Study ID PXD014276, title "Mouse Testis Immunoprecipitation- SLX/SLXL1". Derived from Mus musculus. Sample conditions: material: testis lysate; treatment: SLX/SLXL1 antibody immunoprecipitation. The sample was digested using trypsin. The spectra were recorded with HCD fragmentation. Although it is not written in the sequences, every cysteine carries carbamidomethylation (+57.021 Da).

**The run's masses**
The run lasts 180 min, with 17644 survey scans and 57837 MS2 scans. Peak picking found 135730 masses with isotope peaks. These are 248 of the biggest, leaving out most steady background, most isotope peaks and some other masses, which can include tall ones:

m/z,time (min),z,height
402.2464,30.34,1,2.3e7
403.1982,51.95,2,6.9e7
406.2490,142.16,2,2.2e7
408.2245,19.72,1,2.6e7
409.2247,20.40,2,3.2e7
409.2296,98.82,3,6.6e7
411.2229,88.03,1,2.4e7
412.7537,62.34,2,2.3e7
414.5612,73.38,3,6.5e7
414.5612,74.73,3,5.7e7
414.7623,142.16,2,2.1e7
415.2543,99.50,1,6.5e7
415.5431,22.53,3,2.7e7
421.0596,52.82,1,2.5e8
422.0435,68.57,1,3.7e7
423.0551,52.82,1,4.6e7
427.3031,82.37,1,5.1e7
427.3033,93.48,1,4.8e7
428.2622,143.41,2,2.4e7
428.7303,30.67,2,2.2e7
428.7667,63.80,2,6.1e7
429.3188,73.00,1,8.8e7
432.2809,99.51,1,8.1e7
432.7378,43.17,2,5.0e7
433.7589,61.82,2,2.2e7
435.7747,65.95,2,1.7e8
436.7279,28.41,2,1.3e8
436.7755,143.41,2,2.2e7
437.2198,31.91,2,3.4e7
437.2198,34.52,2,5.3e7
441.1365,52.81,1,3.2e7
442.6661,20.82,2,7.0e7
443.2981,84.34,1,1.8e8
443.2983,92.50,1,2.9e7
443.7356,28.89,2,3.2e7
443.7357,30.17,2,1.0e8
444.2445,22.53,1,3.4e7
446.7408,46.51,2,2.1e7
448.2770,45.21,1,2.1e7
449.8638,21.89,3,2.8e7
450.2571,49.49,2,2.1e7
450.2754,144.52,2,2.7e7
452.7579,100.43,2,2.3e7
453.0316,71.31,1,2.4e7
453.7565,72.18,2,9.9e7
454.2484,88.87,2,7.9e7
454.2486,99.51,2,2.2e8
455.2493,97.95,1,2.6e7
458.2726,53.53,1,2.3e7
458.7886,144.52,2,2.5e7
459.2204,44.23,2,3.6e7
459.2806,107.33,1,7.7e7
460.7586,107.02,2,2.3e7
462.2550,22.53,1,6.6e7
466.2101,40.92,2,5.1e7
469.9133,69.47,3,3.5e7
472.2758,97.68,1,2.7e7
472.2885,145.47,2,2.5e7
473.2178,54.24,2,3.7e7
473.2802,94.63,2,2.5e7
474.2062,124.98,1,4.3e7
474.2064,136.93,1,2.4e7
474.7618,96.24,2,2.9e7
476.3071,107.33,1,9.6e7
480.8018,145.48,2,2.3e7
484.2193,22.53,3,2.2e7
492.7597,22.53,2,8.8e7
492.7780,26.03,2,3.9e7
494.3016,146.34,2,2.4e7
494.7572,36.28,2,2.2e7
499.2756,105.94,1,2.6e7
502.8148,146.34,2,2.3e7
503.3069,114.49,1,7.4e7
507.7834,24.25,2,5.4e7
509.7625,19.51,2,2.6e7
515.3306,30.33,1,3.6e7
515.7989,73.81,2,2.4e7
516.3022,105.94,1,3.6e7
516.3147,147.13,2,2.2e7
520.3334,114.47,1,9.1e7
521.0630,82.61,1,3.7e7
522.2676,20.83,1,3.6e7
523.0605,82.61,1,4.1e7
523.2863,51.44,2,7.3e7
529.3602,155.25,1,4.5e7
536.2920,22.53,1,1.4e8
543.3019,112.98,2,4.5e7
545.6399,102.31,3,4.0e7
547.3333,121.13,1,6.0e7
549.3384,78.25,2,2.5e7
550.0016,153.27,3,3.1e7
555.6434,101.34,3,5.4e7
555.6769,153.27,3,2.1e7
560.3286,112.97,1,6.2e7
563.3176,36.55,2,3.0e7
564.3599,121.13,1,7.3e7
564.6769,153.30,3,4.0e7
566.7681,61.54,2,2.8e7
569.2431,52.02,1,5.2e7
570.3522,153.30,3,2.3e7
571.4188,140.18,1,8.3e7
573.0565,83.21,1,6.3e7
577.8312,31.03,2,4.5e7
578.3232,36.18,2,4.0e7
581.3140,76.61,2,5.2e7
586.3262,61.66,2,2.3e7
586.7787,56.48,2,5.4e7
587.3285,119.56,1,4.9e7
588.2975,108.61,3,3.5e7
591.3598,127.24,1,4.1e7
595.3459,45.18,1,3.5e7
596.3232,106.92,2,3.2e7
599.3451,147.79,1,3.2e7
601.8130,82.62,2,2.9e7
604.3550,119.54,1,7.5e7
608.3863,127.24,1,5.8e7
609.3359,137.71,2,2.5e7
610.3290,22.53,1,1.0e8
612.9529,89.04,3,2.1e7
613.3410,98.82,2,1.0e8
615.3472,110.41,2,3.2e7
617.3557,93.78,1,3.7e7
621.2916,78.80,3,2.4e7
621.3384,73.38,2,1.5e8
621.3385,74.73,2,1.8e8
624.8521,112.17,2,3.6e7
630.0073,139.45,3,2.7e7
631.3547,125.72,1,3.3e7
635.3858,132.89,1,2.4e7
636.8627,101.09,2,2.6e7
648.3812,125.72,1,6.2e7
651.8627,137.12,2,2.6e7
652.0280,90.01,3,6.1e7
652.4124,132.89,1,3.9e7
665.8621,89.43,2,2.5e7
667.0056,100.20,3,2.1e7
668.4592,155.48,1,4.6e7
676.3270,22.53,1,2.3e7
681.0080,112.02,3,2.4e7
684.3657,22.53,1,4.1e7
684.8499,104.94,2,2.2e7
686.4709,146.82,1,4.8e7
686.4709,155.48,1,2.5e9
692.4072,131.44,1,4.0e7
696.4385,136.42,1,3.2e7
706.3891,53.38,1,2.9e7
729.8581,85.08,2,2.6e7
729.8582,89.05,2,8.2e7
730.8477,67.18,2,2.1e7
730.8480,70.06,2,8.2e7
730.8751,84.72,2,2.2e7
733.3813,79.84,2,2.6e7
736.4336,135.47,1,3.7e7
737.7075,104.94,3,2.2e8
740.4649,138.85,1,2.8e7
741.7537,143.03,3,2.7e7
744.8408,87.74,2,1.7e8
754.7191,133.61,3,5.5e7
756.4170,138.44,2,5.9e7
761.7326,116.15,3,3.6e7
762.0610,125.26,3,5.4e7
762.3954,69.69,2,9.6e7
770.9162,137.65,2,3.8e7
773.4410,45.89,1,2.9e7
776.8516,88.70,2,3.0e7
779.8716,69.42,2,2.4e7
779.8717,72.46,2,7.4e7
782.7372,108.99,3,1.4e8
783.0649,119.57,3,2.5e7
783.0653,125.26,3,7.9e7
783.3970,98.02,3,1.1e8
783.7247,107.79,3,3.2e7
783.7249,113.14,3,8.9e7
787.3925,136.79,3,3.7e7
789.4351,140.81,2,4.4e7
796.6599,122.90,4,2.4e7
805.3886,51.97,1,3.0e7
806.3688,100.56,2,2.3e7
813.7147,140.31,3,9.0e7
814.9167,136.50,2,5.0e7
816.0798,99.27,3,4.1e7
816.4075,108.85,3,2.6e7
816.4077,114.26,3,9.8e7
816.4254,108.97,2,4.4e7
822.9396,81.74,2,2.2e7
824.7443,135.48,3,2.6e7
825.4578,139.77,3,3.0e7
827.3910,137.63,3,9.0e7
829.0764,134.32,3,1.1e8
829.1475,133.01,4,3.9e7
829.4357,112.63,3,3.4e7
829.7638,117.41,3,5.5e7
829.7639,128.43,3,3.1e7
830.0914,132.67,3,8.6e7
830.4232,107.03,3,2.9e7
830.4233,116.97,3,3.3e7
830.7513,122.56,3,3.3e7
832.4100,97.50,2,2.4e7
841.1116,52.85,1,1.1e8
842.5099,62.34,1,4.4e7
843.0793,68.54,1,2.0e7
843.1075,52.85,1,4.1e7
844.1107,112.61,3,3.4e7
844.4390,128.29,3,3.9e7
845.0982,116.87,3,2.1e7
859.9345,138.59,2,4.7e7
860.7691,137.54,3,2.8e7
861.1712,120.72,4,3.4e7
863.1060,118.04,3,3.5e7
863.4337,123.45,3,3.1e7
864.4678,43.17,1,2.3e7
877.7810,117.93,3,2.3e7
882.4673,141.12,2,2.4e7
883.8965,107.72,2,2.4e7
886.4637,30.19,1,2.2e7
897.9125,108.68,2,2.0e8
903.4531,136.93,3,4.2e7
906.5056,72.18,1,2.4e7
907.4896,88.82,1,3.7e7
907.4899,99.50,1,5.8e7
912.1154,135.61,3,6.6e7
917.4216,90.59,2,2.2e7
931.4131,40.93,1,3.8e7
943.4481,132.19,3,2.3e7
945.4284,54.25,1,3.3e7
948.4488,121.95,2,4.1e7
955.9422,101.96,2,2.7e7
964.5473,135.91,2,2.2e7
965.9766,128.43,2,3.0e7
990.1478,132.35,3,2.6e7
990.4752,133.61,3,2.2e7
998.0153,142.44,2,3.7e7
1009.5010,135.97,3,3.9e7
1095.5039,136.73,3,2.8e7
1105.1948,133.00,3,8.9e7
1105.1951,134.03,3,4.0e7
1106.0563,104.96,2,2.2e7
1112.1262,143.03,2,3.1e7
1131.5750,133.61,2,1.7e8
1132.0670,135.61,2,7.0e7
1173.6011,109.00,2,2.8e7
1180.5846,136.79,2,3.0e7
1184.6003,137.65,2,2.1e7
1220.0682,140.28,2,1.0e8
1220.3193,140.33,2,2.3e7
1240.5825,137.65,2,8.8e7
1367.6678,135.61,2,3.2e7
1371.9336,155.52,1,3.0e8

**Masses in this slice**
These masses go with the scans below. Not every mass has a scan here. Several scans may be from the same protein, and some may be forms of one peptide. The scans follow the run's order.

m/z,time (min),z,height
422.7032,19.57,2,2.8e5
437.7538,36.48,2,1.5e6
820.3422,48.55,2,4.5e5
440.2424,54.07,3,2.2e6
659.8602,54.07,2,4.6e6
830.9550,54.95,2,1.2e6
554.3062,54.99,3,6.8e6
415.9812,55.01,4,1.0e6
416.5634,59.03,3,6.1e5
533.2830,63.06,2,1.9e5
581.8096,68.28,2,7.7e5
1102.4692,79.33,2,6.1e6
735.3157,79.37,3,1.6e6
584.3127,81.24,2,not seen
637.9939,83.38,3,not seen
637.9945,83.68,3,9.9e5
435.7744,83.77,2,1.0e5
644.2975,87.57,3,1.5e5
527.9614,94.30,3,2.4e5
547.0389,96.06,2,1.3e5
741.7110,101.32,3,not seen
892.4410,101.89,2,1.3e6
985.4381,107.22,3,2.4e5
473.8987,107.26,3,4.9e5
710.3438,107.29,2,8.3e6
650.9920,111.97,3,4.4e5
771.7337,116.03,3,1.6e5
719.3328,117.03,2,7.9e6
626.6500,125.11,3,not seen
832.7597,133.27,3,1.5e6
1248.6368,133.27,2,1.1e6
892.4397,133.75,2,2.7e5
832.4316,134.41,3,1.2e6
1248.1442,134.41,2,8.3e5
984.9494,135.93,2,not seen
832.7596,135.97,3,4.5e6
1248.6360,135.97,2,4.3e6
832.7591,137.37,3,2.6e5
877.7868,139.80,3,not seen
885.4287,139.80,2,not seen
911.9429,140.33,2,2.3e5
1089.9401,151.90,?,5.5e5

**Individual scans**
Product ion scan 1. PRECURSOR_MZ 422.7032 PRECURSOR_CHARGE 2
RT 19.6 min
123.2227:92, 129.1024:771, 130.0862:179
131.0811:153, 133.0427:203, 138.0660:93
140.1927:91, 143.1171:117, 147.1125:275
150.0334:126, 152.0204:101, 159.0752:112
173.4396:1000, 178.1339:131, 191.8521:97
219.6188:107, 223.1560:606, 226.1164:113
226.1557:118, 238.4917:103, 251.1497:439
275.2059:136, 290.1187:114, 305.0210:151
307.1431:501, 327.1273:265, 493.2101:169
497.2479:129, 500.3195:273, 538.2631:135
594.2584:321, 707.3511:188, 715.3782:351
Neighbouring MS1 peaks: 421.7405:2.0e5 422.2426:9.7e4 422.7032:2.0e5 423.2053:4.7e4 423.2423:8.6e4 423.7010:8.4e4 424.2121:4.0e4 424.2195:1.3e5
Call: HLTGECK
Match probability: 0.99
Identified fragments: y1-H2O 129.1024 | y1-NH3 130.0862 | Imm-C(cam) 133.0427 | y1 147.1125 | a2 223.1560 | b2 251.1497 | y2-NH3 290.1187 | y2 307.1431 | y4 493.2101 | b5 538.2631 | y5 594.2584 | y6 707.3511

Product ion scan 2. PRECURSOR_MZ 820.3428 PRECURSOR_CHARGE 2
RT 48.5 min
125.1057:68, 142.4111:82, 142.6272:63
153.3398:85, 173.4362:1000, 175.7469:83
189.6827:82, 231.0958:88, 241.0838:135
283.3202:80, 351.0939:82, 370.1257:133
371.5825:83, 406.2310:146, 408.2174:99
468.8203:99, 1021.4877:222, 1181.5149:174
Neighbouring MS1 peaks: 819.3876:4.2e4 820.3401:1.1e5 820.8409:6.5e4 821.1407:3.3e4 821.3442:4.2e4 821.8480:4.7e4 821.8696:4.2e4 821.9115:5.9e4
Call: EEEACGGDADSLSTAK
Match probability: 0.60
Runners-up: something else 0.40
Identified fragments: a2 231.0958 | b2-H2O 241.0838 | b3-H2O 370.1257 | y4 406.2310 | y11 1021.4877 | y12 1181.5149

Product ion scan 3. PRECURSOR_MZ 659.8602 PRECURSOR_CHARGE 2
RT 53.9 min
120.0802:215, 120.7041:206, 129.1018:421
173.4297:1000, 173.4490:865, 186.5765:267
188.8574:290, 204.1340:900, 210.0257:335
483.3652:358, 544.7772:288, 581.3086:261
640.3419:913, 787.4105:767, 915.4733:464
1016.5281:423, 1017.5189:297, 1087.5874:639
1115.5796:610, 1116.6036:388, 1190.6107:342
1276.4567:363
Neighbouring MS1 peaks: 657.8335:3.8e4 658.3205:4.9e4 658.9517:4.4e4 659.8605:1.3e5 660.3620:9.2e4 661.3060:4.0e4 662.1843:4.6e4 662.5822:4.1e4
Call: RPSEAVFQTVGK
Match probability: 0.90
Identified fragments: Imm-F 120.0802 | y1-H2O 129.1018 | y2 204.1340 | b6 640.3419 | b7 787.4105 | b8 915.4733 | b9 1016.5281 | a10 1087.5874 | b10 1115.5796

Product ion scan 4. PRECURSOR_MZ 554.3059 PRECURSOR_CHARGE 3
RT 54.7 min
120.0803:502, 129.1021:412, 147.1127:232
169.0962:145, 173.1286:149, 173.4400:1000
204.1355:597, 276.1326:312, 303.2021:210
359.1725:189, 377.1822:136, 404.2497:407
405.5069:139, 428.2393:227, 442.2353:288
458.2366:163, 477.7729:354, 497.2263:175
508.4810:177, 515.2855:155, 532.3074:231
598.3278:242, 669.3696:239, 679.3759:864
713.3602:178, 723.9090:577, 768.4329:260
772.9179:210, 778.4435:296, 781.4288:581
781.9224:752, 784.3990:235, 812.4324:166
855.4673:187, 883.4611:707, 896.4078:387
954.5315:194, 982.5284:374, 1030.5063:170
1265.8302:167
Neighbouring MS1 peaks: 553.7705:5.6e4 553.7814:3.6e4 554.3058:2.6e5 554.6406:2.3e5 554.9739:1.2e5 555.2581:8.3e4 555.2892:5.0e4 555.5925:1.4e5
Call: VDKRPSEAVFQTVGK
Match probability: 0.99
Identified fragments: Imm-F 120.0803 | y1-H2O 129.1021 | y1 147.1127 | y2 204.1355 | FQ internal 276.1326 | y3 303.2021 | FQT-H2O internal 359.1725 | FQT internal 377.1822 | y4 404.2497 | b8++ 442.2353 | y5-NH3 515.2855 | y5 532.3074 | y6 679.3759 | y13++ 723.9090 | y7 778.4435 | b7 812.4324 | a8 855.4673 | b8 883.4611 | a9 954.5315 | b9 982.5284

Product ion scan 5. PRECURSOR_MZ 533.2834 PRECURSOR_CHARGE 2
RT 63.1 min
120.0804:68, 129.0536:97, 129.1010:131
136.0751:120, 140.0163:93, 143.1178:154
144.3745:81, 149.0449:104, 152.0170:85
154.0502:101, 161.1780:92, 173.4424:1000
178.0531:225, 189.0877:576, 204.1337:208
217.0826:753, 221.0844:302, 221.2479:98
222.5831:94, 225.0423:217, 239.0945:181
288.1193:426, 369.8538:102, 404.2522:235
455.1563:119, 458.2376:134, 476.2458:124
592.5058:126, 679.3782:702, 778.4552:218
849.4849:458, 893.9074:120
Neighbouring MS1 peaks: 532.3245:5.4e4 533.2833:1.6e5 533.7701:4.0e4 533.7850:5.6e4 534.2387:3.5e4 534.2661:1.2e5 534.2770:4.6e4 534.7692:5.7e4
Against scan 4, the neutral mass is about 595.34 Da lighter. Recurring here: scan 4's y2, y4, y6 and y7. Moved by the same mass: that scan's b7 to 217.0826 (b2 here), b8 to 288.1193 (b3 here).
Call: SEAVFQTVGK
Match probability: 0.99
Identified fragments: Imm-F 120.0804 | y1-H2O 129.1010 | a2 189.0877 | y2 204.1337 | b2 217.0826 | b3 288.1193 | y4 404.2522 | y6 679.3782 | y7 778.4552 | y8 849.4849

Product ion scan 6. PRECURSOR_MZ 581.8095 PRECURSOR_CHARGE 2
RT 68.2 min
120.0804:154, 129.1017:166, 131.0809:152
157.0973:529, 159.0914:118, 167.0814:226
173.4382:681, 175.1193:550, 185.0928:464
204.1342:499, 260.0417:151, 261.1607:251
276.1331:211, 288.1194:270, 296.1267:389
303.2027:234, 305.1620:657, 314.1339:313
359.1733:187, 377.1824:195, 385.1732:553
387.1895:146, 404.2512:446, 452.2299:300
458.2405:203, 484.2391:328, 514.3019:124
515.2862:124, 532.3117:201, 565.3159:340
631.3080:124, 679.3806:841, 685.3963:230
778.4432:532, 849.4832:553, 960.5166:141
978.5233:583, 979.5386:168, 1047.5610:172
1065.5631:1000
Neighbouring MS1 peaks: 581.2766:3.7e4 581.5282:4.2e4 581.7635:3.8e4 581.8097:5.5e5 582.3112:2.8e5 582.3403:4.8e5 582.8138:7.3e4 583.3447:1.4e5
Relative to scan 5, the neutral mass is about 97.05 Da heavier. The peaks in common include scan 5's y2, y4, y6, y7 and y8. Moved by the same mass: that scan's b2 to 314.1339 (b3 here), b3 to 385.1732 (b4 here).
Call: PSEAVFQTVGK
Match probability: 0.99
Identified fragments: Imm-F 120.0804 | y1-H2O 129.1017 | a2 157.0973 | b2-H2O 167.0814 | b2 185.0928 | y2 204.1342 | FQ internal 276.1331 | SEA internal 288.1194 | b3-H2O 296.1267 | y3 303.2027 | b3 314.1339 | FQT-H2O internal 359.1733 | FQT internal 377.1824 | b4 385.1732 | SEAV internal 387.1895 | y4 404.2512 | b5 484.2391 | y5-H2O 514.3019 | y5-NH3 515.2862 | y5 532.3117 | b6 631.3080 | y6 679.3806 | y7 778.4432 | y8 849.4832 | y9-H2O 960.5166 | y9 978.5233 | y10-H2O 1047.5610 | y10 1065.5631

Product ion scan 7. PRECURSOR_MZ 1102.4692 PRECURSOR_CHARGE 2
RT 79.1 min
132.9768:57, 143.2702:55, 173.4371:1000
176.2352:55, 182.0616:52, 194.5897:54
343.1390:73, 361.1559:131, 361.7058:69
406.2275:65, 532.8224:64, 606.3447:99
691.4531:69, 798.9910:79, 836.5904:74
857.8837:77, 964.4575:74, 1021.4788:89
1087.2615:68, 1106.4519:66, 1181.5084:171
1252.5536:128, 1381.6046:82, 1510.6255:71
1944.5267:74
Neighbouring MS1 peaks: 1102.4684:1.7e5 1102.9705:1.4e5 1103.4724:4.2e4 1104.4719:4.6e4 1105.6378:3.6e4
Call: GFSSVSEEEACGGDADSLSTAK
Match probability: 0.90
Identified fragments: b4-H2O 361.1559 | y4 406.2275 | y6 606.3447 | y10 964.4575 | y11 1021.4788 | y12 1181.5084 | y13 1252.5536 | y14 1381.6046 | y15 1510.6255

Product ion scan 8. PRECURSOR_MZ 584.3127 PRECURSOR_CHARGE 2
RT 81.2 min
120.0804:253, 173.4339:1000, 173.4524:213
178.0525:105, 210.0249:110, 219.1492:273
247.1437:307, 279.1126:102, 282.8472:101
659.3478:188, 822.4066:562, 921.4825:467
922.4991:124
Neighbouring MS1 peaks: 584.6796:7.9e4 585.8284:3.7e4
Call: VFVYNEGLAR
Match probability: 0.90
Identified fragments: Imm-F 120.0804 | a2 219.1492 | b2 247.1437 | y6 659.3478 | y7 822.4066 | y8 921.4825

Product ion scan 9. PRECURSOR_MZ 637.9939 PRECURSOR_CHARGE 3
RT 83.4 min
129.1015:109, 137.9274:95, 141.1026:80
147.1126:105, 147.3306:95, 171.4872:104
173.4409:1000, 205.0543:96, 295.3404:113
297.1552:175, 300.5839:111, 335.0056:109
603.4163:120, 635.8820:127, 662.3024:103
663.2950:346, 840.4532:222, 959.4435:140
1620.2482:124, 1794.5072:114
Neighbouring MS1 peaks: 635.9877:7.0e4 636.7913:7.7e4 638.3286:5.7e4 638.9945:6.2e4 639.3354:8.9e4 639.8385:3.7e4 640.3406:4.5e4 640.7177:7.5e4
Call: KCGSMVPAQLQSTYTLK
Match probability: 0.90
Identified fragments: y1-H2O 129.1015 | y1 147.1126 | PAQ internal 297.1552 | b6 663.2950 | y7 840.4532 | b9 959.4435

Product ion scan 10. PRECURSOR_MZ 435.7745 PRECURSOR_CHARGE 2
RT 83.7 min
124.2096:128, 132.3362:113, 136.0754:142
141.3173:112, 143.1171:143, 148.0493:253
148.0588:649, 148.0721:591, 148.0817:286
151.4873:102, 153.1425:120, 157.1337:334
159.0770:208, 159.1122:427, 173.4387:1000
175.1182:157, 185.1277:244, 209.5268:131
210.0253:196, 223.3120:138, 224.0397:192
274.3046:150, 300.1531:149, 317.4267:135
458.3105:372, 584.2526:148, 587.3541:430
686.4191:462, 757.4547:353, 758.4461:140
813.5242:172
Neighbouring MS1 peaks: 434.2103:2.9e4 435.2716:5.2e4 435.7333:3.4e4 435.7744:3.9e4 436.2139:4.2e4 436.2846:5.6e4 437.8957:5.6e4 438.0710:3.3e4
Call: LAVEAVLR
Match probability: 0.90
Identified fragments: a2 157.1337 | y1 175.1182 | b2 185.1277 | AVE internal 300.1531 | y4 458.3105 | y5 587.3541 | y6 686.4191 | y7 757.4547

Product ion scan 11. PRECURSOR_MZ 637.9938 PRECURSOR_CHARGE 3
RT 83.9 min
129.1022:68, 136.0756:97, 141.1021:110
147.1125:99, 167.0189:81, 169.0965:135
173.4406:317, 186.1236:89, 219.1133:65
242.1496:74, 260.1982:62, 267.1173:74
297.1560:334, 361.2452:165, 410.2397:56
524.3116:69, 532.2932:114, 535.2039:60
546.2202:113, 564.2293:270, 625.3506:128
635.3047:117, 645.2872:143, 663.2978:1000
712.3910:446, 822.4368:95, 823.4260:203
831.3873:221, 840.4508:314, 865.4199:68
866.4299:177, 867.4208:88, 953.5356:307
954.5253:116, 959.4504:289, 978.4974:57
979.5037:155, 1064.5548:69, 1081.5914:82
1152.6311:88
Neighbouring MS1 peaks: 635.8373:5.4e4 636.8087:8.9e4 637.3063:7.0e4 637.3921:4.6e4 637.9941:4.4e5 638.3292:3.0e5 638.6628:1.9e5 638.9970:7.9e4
Same precursor as scan 9. Recurring here: scan 9's b6, b9, y1 and y7.
Call: KCGSMVPAQLQSTYTLK
Match probability: 0.99
Identified fragments: y1-H2O 129.1022 | Imm-Y 136.0756 | PA-CO internal 141.1021 | y1 147.1125 | PA internal 169.0965 | QL internal 242.1496 | y2 260.1982 | PAQ internal 297.1560 | y3 361.2452 | PAQL internal 410.2397 | y4 524.3116 | y9-H2O++ 532.2932 | b5-H2O 546.2202 | b5 564.2293 | b12-H2O++ 635.3047 | b6-H2O 645.2872 | b6 663.2978 | y6 712.3910 | y7-H2O 822.4368 | y7-NH3 823.4260 | b8 831.3873 | y7 840.4508 | y8 953.5356 | b9 959.4504 | y9 1081.5914 | y10 1152.6311

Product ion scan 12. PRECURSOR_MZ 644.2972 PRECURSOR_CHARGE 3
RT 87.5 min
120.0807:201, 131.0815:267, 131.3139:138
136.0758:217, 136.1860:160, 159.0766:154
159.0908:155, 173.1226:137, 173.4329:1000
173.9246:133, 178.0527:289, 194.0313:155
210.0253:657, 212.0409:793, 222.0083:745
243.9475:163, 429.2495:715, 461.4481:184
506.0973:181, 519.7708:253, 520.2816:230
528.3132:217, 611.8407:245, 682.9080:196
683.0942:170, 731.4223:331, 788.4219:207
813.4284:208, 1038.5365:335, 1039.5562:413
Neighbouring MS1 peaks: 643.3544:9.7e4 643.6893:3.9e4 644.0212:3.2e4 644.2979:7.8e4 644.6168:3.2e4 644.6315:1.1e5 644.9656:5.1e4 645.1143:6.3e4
Call: SANPSCFEPEFHVPNAK
Match probability: 0.90
Identified fragments: Imm-F 120.0807 | a2 131.0815 | b2 159.0766 | y4 429.2495 | y9++ 519.7708 | y5 528.3132 | y9 1038.5365

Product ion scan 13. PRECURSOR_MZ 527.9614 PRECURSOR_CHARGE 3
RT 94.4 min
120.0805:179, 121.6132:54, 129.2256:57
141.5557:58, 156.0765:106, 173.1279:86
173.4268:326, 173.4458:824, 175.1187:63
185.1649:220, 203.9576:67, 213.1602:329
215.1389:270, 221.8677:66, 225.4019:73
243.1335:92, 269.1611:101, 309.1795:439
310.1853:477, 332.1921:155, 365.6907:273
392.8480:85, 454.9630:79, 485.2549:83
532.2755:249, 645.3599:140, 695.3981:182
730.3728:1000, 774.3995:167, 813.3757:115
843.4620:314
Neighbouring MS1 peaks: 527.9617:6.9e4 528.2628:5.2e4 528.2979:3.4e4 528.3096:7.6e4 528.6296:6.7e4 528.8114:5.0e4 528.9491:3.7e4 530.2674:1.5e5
Call: CKPVPLLELAEGQK
Match probability: 0.90
Identified fragments: b4++ 243.1335 | y3 332.1921 | b4 485.2549 | y5 532.2755 | y6 645.3599 | b6 695.3981 | y7 774.3995

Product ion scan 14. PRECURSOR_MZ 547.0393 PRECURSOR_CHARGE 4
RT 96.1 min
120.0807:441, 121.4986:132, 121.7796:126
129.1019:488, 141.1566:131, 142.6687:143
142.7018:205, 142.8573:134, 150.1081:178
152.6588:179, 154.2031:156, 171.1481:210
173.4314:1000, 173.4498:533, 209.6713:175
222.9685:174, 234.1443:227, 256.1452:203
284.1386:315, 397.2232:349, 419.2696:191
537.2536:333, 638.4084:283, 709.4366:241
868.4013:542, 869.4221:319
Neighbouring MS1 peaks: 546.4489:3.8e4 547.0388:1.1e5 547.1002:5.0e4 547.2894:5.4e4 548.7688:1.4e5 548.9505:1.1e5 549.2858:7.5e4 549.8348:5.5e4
Call: LKPWLLEVNHSPSFSTDSK
Match probability: 0.60
Runners-up: something else 0.40
Identified fragments: Imm-F 120.0807 | y1-H2O 129.1019 | y2 234.1443 | PWL internal 397.2232 | y5 537.2536 | b5 638.4084 | y8 868.4013

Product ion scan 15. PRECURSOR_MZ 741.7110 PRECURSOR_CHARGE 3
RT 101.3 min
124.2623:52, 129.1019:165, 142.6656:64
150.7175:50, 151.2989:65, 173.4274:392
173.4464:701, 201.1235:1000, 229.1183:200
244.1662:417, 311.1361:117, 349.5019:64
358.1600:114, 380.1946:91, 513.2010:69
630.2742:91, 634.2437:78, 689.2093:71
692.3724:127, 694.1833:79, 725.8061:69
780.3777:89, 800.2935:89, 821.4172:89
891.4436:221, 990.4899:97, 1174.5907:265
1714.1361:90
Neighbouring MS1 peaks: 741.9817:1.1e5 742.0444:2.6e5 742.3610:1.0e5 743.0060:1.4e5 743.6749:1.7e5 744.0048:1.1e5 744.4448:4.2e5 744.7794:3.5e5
Call: DIEAQLIHEPSVN(deam)GSSTTVPK
Match probability: 0.80
Runners-up: something else 0.20
Identified fragments: y1-H2O 129.1019 | a2 201.1235 | b2 229.1183 | y2 244.1662 | b3 358.1600 | y8-NH3++ 380.1946 | y9 891.4436 | b19++ 990.4899 | y12 1174.5907

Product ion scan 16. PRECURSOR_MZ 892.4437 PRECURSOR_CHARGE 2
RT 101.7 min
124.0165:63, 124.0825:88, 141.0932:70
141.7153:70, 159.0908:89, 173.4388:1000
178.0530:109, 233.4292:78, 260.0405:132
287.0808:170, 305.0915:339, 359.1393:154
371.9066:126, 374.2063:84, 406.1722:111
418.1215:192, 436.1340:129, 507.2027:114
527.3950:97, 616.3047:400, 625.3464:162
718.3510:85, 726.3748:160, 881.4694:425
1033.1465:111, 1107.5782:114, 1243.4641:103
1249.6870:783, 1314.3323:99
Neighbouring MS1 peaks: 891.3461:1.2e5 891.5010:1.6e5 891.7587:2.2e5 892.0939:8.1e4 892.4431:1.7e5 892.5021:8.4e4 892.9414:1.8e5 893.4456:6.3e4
Call: CGSMVPAQLQSTYTLK
Match probability: 0.90
Identified fragments: b3-H2O 287.0808 | b3 305.0915 | b4-H2O 418.1215 | b4 436.1340 | y5 625.3464 | y11 1249.6870

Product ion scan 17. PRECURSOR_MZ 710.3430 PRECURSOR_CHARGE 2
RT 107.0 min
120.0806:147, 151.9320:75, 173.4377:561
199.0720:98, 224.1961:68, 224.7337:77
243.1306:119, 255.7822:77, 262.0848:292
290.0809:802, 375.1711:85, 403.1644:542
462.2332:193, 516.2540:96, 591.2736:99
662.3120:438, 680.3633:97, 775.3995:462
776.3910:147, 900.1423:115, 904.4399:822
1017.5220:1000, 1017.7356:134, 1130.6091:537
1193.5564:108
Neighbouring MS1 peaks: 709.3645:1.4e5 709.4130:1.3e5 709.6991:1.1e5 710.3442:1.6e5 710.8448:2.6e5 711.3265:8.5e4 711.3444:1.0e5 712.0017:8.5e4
Call: CEILELAEEGTR
Match probability: 0.99
Identified fragments: a2 262.0848 | b2 290.0809 | a3 375.1711 | b3 403.1644 | y4 462.2332 | b4 516.2540 | y5 591.2736 | y6 662.3120 | y7 775.3995 | y8 904.4399 | y9 1017.5220 | y10 1130.6091

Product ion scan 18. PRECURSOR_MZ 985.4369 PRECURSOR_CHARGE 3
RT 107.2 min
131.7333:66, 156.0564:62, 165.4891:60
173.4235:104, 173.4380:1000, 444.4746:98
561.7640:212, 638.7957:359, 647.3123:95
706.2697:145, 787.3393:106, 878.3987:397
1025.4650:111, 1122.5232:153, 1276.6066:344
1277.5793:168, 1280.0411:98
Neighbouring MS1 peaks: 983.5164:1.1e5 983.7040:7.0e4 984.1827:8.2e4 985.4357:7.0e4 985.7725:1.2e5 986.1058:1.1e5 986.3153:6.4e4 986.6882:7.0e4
Call: VSVDSELDQPSTSMSDPGPFGSSGSGPSSR
Match probability: 0.60
Runners-up: something else 0.40
Identified fragments: y12++ 561.7640 | y14++ 638.7957 | y7 647.3123 | y10 878.3987 | y11 1025.4650 | y12 1122.5232 | y14 1276.6066

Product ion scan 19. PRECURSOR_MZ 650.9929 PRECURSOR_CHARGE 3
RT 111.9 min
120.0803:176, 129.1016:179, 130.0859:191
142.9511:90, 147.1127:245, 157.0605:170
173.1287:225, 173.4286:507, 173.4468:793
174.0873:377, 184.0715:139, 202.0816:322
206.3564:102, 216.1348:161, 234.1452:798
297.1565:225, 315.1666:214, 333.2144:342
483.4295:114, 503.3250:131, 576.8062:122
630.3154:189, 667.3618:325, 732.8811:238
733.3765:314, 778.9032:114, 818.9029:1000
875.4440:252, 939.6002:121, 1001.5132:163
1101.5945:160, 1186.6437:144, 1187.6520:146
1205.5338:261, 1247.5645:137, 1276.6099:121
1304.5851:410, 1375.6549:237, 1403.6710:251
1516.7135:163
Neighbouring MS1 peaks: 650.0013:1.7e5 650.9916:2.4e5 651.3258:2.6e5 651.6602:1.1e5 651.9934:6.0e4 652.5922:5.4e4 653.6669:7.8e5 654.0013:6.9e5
Call: NSLGDMFSPIRDDAVVSK
Match probability: 0.99
Identified fragments: Imm-F 120.0803 | y1-H2O 129.1016 | y1-NH3 130.0859 | y1 147.1127 | a2 174.0873 | b2-H2O 184.0715 | b2 202.0816 | y2-H2O 216.1348 | y2 234.1452 | b3-H2O 297.1565 | b3 315.1666 | y3 333.2144 | y5 503.3250 | y12++ 667.3618 | y13++ 732.8811 | y7 733.3765 | y15++ 818.9029 | y16++ 875.4440 | y11 1186.6437 | y11 isotope 1187.6520

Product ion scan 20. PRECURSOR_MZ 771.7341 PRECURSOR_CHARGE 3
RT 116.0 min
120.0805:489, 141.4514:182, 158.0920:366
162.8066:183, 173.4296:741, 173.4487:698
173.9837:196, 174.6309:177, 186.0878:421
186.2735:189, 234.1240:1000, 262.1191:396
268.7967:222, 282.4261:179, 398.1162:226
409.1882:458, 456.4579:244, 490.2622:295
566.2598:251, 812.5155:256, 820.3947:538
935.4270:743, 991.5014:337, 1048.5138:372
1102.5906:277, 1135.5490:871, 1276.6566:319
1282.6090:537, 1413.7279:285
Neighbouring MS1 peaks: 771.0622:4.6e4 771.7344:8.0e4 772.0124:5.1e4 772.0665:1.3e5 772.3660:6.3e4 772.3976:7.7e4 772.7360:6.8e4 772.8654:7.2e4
Call: NAGASSSLVLHSSPLNVLMGSSGK
Match probability: 0.60
Runners-up: something else 0.40
Identified fragments: a2 158.0920 | b2 186.0878 | y6 566.2598 | y11 1102.5906 | y13 1276.6566 | y14 1413.7279
Further peaks fit a co-eluting peptide: NFFSLDGCLANSAK (2+, m/z 772.37): b2 262.1191 | b3 409.1882 | y5 490.2622 | y8 820.3947 | y9 935.4270 | y10 1048.5138 | y11 1135.5490 | y12 1282.6090

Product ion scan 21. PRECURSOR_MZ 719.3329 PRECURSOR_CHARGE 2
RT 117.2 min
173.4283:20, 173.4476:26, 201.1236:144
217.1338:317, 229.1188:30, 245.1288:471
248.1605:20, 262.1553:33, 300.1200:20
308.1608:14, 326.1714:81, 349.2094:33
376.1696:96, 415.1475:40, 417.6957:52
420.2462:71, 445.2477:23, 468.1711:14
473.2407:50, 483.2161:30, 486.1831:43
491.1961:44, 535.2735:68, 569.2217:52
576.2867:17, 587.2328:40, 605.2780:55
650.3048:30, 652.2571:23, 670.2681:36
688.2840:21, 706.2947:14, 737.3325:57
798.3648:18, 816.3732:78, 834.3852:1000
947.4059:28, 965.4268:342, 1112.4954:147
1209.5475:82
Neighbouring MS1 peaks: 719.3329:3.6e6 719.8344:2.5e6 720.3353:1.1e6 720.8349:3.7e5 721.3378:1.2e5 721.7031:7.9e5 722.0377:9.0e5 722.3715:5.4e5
Call: DLPFMPSDDATTK
Match probability: 0.99
Identified fragments: a2 201.1236 | PF-CO internal 217.1338 | b2 229.1188 | PF internal 245.1288 | y2 248.1605 | PSD internal 300.1200 | b3-H2O 308.1608 | b3 326.1714 | y3 349.2094 | PFM internal 376.1696 | PSDD internal 415.1475 | y8++ 417.6957 | y4 420.2462 | a4 445.2477 | b4 473.2407 | y9++ 483.2161 | PSDDA internal 486.1831 | y5 535.2735 | PSDDAT internal 587.2328 | y11++ 605.2780 | y6 650.3048 | y7 737.3325 | y8-H2O 816.3732 | y8 834.3852 | y9 965.4268 | y10 1112.4954 | y11 1209.5475

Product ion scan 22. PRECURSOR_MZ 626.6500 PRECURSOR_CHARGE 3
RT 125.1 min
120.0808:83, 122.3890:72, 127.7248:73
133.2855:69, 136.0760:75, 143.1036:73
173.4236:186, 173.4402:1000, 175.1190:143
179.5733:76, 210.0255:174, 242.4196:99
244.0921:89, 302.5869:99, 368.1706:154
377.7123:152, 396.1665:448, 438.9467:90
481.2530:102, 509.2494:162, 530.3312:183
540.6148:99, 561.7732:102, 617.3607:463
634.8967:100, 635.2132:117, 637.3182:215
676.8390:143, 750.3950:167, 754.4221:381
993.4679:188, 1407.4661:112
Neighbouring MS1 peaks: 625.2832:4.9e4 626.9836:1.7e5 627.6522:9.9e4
Call: (pyro)-QFHIQLNEMHSLLER
Match probability: 0.99
Identified fragments: Imm-F 120.0808 | y1 175.1190 | NE internal 244.0921 | a3 368.1706 | y6++ 377.7123 | b3 396.1665 | a4 481.2530 | b4 509.2494 | y4 530.3312 | y13+++ 540.6148 | y5 617.3607 | b5 637.3182 | y11-NH3++ 676.8390 | b6 750.3950 | y6 754.4221 | b8 993.4679

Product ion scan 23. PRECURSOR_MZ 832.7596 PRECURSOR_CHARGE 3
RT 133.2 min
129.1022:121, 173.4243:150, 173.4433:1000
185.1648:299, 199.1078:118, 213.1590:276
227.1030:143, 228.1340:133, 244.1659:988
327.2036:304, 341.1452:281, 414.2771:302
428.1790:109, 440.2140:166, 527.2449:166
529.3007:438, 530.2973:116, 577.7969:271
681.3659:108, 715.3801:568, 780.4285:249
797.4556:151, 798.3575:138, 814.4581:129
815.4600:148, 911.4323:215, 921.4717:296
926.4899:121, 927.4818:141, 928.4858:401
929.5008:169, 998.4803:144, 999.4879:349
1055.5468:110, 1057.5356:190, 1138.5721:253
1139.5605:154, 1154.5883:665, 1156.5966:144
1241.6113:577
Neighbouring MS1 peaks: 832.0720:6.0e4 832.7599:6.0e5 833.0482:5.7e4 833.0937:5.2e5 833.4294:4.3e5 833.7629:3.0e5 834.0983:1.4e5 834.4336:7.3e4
Call: VLNLSNGVEETVSPENVWN(deam)GIPK
Match probability: 0.99
Identified fragments: y1-H2O 129.1022 | a2 185.1648 | PE-CO internal 199.1078 | b2 213.1590 | PE internal 227.1030 | LN internal 228.1340 | y2 244.1659 | b3 327.2036 | PEN internal 341.1452 | y4 414.2771 | SPEN internal 428.1790 | PENV internal 440.2140 | y5 529.3007 | y10++ 577.7969 | b7-NH3 681.3659 | y6 715.3801 | b8-NH3 780.4285 | b8 797.4556 | y7 814.4581 | b9 926.4899 | y8 928.4858 | b10 1055.5468 | y9 1057.5356 | b11-H2O 1138.5721 | b11-NH3 1139.5605 | y10 1154.5883 | b11 1156.5966 | y11 1241.6113

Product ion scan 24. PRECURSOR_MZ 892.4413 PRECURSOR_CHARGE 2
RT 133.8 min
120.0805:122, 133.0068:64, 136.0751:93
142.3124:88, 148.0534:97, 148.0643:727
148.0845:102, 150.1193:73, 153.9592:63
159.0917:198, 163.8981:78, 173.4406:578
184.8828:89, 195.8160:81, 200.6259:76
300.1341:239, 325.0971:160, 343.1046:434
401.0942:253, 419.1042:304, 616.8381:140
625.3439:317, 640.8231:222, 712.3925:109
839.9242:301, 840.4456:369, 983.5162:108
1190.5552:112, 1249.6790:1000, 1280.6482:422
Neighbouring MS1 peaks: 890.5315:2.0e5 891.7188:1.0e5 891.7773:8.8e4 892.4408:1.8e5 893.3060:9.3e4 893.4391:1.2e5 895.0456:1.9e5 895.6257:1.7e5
Call: CGSMVPAQLQSTYTLK
Match probability: 0.90
Identified fragments: Imm-Y 136.0751 | y11-NH3++ 616.8381 | y5 625.3439 | y6 712.3925 | y7 840.4456 | y11 1249.6790

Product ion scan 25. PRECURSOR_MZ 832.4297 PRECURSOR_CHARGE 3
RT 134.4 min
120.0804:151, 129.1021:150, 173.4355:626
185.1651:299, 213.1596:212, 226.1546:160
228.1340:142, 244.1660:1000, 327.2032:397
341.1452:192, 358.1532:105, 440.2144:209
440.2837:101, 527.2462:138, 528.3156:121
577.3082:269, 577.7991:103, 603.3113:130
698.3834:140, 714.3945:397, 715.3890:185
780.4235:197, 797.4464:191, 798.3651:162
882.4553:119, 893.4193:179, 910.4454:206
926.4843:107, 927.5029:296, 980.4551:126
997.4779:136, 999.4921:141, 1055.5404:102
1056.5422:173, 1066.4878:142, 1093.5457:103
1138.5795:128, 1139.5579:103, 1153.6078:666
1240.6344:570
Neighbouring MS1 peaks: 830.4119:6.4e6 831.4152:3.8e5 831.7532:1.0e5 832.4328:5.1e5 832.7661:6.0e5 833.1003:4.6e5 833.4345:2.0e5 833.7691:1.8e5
Compared with scan 23, the neutral mass is about 0.99 Da lighter. Shared peaks include scan 23's b2, b3, b8, b9, b10 and y2. Shifted by that mass: that scan's y5 to 528.3156, y6 to 714.3945, y8 to 927.5029, y9 to 1056.5422, y10 to 1153.6078.
Call: VLNLSNGVEETVSPENVWNGIPK
Match probability: 0.99
Identified fragments: y1-H2O 129.1021 | a2 185.1651 | b2 213.1596 | y2-H2O 226.1546 | LN internal 228.1340 | y2 244.1660 | b3 327.2032 | PEN internal 341.1452 | WNG internal 358.1532 | PENV internal 440.2144 | b4 440.2837 | y5 528.3156 | y10++ 577.3082 | b7 698.3834 | y6 714.3945 | b8-NH3 780.4235 | b8 797.4464 | b9 926.4843 | y8 927.5029 | b10 1055.5404 | y9 1056.5422 | b11-H2O 1138.5795 | b11-NH3 1139.5579 | y10 1153.6078 | y11 1240.6344

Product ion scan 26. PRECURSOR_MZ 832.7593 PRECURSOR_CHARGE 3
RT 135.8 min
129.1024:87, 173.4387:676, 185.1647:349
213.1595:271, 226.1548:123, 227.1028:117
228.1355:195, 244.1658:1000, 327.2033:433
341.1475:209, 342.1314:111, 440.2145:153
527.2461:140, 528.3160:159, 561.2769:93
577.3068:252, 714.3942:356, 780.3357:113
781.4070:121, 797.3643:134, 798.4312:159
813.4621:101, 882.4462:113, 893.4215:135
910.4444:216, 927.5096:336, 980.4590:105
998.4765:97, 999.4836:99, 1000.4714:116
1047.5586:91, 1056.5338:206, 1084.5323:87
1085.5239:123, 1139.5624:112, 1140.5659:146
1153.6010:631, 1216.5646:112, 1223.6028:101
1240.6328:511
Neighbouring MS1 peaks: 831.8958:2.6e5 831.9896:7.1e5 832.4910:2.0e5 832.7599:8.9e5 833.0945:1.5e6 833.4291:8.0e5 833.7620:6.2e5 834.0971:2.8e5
Same precursor as scan 23, but 3 min later. A modification may sit on another residue here, which would move the fragments between the two sites. The peaks in common include scan 23's b2, b3 and y2.
Call: VLNLSN(deam)GVEETVSPENVWNGIPK
Match probability: 0.90
Identified fragments: y1-H2O 129.1024 | a2 185.1647 | b2 213.1595 | y2-H2O 226.1548 | PE internal 227.1028 | LN internal 228.1355 | y2 244.1658 | b3 327.2033 | PEN internal 341.1475 | PENV internal 440.2145 | y5 528.3160 | y10++ 577.3068 | y6 714.3942 | b8-NH3 781.4070 | b8 798.4312 | y7 813.4621 | b9-NH3 910.4444 | y8 927.5096 | b10 1056.5338 | b11-H2O 1139.5624 | b11-H2O isotope 1140.5659 | y10 1153.6010 | y11-NH3 1223.6028 | y11 1240.6328

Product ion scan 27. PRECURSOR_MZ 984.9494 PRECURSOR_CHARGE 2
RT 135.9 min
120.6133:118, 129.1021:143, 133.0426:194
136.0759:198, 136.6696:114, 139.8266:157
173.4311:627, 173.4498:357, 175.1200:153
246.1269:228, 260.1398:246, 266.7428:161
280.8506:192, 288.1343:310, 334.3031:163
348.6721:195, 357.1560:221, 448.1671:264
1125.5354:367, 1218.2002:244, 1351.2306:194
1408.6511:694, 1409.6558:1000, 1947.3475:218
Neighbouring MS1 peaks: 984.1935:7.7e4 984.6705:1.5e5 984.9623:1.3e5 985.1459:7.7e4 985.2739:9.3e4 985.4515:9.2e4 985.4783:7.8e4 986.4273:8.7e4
Call: TWCLPADWGDLQTYSR
Match probability: 0.90
Identified fragments: Imm-C(cam) 133.0426 | Imm-Y 136.0759 | y1 175.1200 | a2 260.1398 | b2 288.1343 | b3 448.1671 | y9 1125.5354 | y12 1408.6511 | y12 isotope 1409.6558

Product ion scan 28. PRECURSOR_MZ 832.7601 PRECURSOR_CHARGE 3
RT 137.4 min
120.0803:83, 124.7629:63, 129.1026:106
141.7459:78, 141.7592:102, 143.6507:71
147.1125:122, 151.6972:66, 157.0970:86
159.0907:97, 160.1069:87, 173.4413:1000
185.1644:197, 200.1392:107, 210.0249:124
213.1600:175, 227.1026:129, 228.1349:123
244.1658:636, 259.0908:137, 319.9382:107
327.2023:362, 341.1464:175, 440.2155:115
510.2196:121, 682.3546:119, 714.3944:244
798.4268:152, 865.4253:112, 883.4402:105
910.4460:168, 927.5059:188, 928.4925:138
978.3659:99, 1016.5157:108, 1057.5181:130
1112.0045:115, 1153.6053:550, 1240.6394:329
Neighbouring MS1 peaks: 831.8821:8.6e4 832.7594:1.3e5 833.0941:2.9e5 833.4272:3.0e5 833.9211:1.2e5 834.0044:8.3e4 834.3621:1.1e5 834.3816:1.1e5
The same precursor as scan 23, but 4 min later. A modification may sit on another residue here, which would move the fragments between the two sites. The peaks in common include that scan's b2, b3 and y2.
Call: VLNLSN(deam)GVEETVSPENVWNGIPK
Match probability: 0.90
Identified fragments: y1-H2O 129.1026 | y1 147.1125 | GV internal 157.0970 | Imm-W 159.0907 | a2 185.1644 | LN-CO internal 200.1392 | b2 213.1600 | PE internal 227.1026 | LN internal 228.1349 | y2 244.1658 | EE internal 259.0908 | b3 327.2023 | PEN internal 341.1464 | PENV internal 440.2155 | y6 714.3944 | b8 798.4268 | b9-NH3 910.4460 | y8 927.5059 | y10 1153.6053 | y11 1240.6394

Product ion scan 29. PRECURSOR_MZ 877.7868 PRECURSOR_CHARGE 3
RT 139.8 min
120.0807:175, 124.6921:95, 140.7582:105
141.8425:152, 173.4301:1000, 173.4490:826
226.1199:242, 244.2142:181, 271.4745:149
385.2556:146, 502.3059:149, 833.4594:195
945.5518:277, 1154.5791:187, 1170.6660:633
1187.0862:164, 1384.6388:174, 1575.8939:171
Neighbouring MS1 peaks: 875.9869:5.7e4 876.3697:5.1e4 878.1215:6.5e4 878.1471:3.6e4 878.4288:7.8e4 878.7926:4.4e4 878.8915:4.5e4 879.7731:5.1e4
Call: GGDESIGKGDGLDFLPQLNSVFPLR
Match probability: 0.60
Runners-up: something else 0.40
Identified fragments: Imm-F 120.0807 | y3 385.2556 | y8 945.5518 | y10 1170.6660

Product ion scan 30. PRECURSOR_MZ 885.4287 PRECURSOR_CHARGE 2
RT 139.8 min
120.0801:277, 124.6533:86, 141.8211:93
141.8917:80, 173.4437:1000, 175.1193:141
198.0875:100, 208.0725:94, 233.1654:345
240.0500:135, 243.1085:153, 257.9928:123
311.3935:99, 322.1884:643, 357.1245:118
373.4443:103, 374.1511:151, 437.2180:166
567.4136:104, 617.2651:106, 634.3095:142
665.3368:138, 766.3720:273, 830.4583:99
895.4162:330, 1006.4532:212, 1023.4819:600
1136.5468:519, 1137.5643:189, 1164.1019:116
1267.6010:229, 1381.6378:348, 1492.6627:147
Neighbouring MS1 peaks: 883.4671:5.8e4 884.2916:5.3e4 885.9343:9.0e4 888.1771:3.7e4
Call: FIQNMIQETLDDFR
Match probability: 0.99
Identified fragments: Imm-F 120.0801 | y1 175.1193 | a2 233.1654 | QN internal 243.1085 | y2 322.1884 | QNM internal 374.1511 | y3 437.2180 | b5-NH3 617.2651 | b5 634.3095 | y5 665.3368 | y6 766.3720 | y7 895.4162 | y8-NH3 1006.4532 | y8 1023.4819 | y9 1136.5468 | y10 1267.6010 | y11 1381.6378 | y12-NH3 1492.6627

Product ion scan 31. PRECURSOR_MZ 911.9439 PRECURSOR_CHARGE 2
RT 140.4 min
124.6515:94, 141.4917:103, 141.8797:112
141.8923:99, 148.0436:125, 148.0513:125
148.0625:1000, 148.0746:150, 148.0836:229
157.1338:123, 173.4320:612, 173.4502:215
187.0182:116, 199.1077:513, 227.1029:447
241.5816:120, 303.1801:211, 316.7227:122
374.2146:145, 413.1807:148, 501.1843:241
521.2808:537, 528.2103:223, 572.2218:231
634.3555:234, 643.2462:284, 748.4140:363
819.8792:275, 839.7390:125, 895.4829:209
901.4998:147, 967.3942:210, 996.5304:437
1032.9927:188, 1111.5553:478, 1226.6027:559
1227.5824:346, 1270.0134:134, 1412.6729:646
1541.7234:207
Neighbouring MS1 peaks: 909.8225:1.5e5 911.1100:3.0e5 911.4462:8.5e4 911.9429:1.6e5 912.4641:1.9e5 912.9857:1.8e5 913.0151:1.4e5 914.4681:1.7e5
Call: ALPEWDDTFNIFAAGR
Match probability: 0.99
Identified fragments: a2 157.1338 | PE-CO internal 199.1077 | PE internal 227.1029 | y3 303.1801 | y4 374.2146 | PEW internal 413.1807 | y5 521.2808 | PEWD internal 528.2103 | y6 634.3555 | y7 748.4140 | y14++ 819.8792 | y8 895.4829 | y9 996.5304 | y10 1111.5553 | y11 1226.6027 | y12 1412.6729 | y13 1541.7234

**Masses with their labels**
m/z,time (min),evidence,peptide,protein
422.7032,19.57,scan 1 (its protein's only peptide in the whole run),HLTGECK,Tssk1b (rests on one peptide)
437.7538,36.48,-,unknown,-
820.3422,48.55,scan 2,EEEACGGDADSLSTAK (uncertain),"Tdrd6, if the peptide is right"
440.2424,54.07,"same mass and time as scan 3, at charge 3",RPSEAVFQTVGK,Tdrd6
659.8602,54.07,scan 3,RPSEAVFQTVGK,Tdrd6
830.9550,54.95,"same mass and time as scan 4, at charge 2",VDKRPSEAVFQTVGK,Tdrd6
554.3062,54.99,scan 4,VDKRPSEAVFQTVGK,Tdrd6
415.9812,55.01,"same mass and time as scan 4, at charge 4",VDKRPSEAVFQTVGK,Tdrd6
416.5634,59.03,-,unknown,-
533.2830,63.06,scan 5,SEAVFQTVGK,Tdrd6
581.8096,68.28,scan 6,PSEAVFQTVGK,Tdrd6
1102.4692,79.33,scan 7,GFSSVSEEEACGGDADSLSTAK,Tdrd6
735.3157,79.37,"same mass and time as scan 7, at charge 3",GFSSVSEEEACGGDADSLSTAK,Tdrd6
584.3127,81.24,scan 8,VFVYNEGLAR,Ttll6
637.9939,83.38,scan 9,KCGSMVPAQLQSTYTLK,Tdrd6
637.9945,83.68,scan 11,KCGSMVPAQLQSTYTLK,Tdrd6
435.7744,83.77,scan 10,LAVEAVLR,Cct2
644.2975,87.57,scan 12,SANPSCFEPEFHVPNAK,Ttll6
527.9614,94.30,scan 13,CKPVPLLELAEGQK,Nedd1
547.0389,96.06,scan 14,LKPWLLEVNHSPSFSTDSK (uncertain),"Ttll6, if the peptide is right"
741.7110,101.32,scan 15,DIEAQLIHEPSVN(deam)GSSTTVPK (uncertain),"Nedd1, if the peptide is right"
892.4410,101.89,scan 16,CGSMVPAQLQSTYTLK,Tdrd6
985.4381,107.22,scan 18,VSVDSELDQPSTSMSDPGPFGSSGSGPSSR (uncertain),"Rab11fip5, if the peptide is right"
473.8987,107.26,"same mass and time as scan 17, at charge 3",CEILELAEEGTR,Tdrd6
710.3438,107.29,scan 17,CEILELAEEGTR,Tdrd6
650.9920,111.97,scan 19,NSLGDMFSPIRDDAVVSK,Nedd1
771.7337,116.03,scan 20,NAGASSSLVLHSSPLNVLMGSSGK (uncertain),"Nedd1, if the peptide is right"
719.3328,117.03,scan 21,DLPFMPSDDATTK,Tdrd6
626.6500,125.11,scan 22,(pyro)-QFHIQLNEMHSLLER,Nedd1
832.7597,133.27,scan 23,VLNLSNGVEETVSPENVWN(deam)GIPK,Tdrd6
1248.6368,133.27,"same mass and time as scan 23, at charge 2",VLNLSNGVEETVSPENVWN(deam)GIPK,Tdrd6
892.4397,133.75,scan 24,CGSMVPAQLQSTYTLK,Tdrd6
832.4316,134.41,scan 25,VLNLSNGVEETVSPENVWNGIPK,Tdrd6
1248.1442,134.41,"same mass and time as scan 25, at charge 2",VLNLSNGVEETVSPENVWNGIPK,Tdrd6
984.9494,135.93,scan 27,TWCLPADWGDLQTYSR,Ttll6
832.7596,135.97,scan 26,VLNLSN(deam)GVEETVSPENVWNGIPK,Tdrd6
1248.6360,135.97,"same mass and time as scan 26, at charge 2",VLNLSN(deam)GVEETVSPENVWNGIPK,Tdrd6
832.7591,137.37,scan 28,VLNLSN(deam)GVEETVSPENVWNGIPK,Tdrd6
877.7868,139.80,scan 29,GGDESIGKGDGLDFLPQLNSVFPLR (uncertain),"Nedd1, if the peptide is right"
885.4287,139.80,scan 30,FIQNMIQETLDDFR,Nedd1
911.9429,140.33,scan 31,ALPEWDDTFNIFAAGR,Rab11fip5
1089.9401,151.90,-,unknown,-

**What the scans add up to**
- Scans 3, 4, 5, 6, 7, 9, 11, 16, 17, 21, 23, 24, 25, 26 and 28: 10 peptides of Tudor domain-containing protein 6 (Tdrd6, P61407). These scans cover residues 2010-2026 and 2047-2131 of its 2134 residues. Scan 2 may belong here too.
- Scans 8, 12 and 27: 3 peptides of Tubulin polyglutamylase TTLL6 (Ttll6, A4Q9E8). These scans cover residues 149-164, 232-241 and 599-615 of its 822 residues. Scan 14 may belong here too.
- Scans 13, 19, 22 and 30: 4 peptides of Protein NEDD1 (Nedd1, P33215). These scans cover residues 66-79, 404-421, 591-604 and 621-635 of its 660 residues. Scans 15, 20 and 29 may belong here too.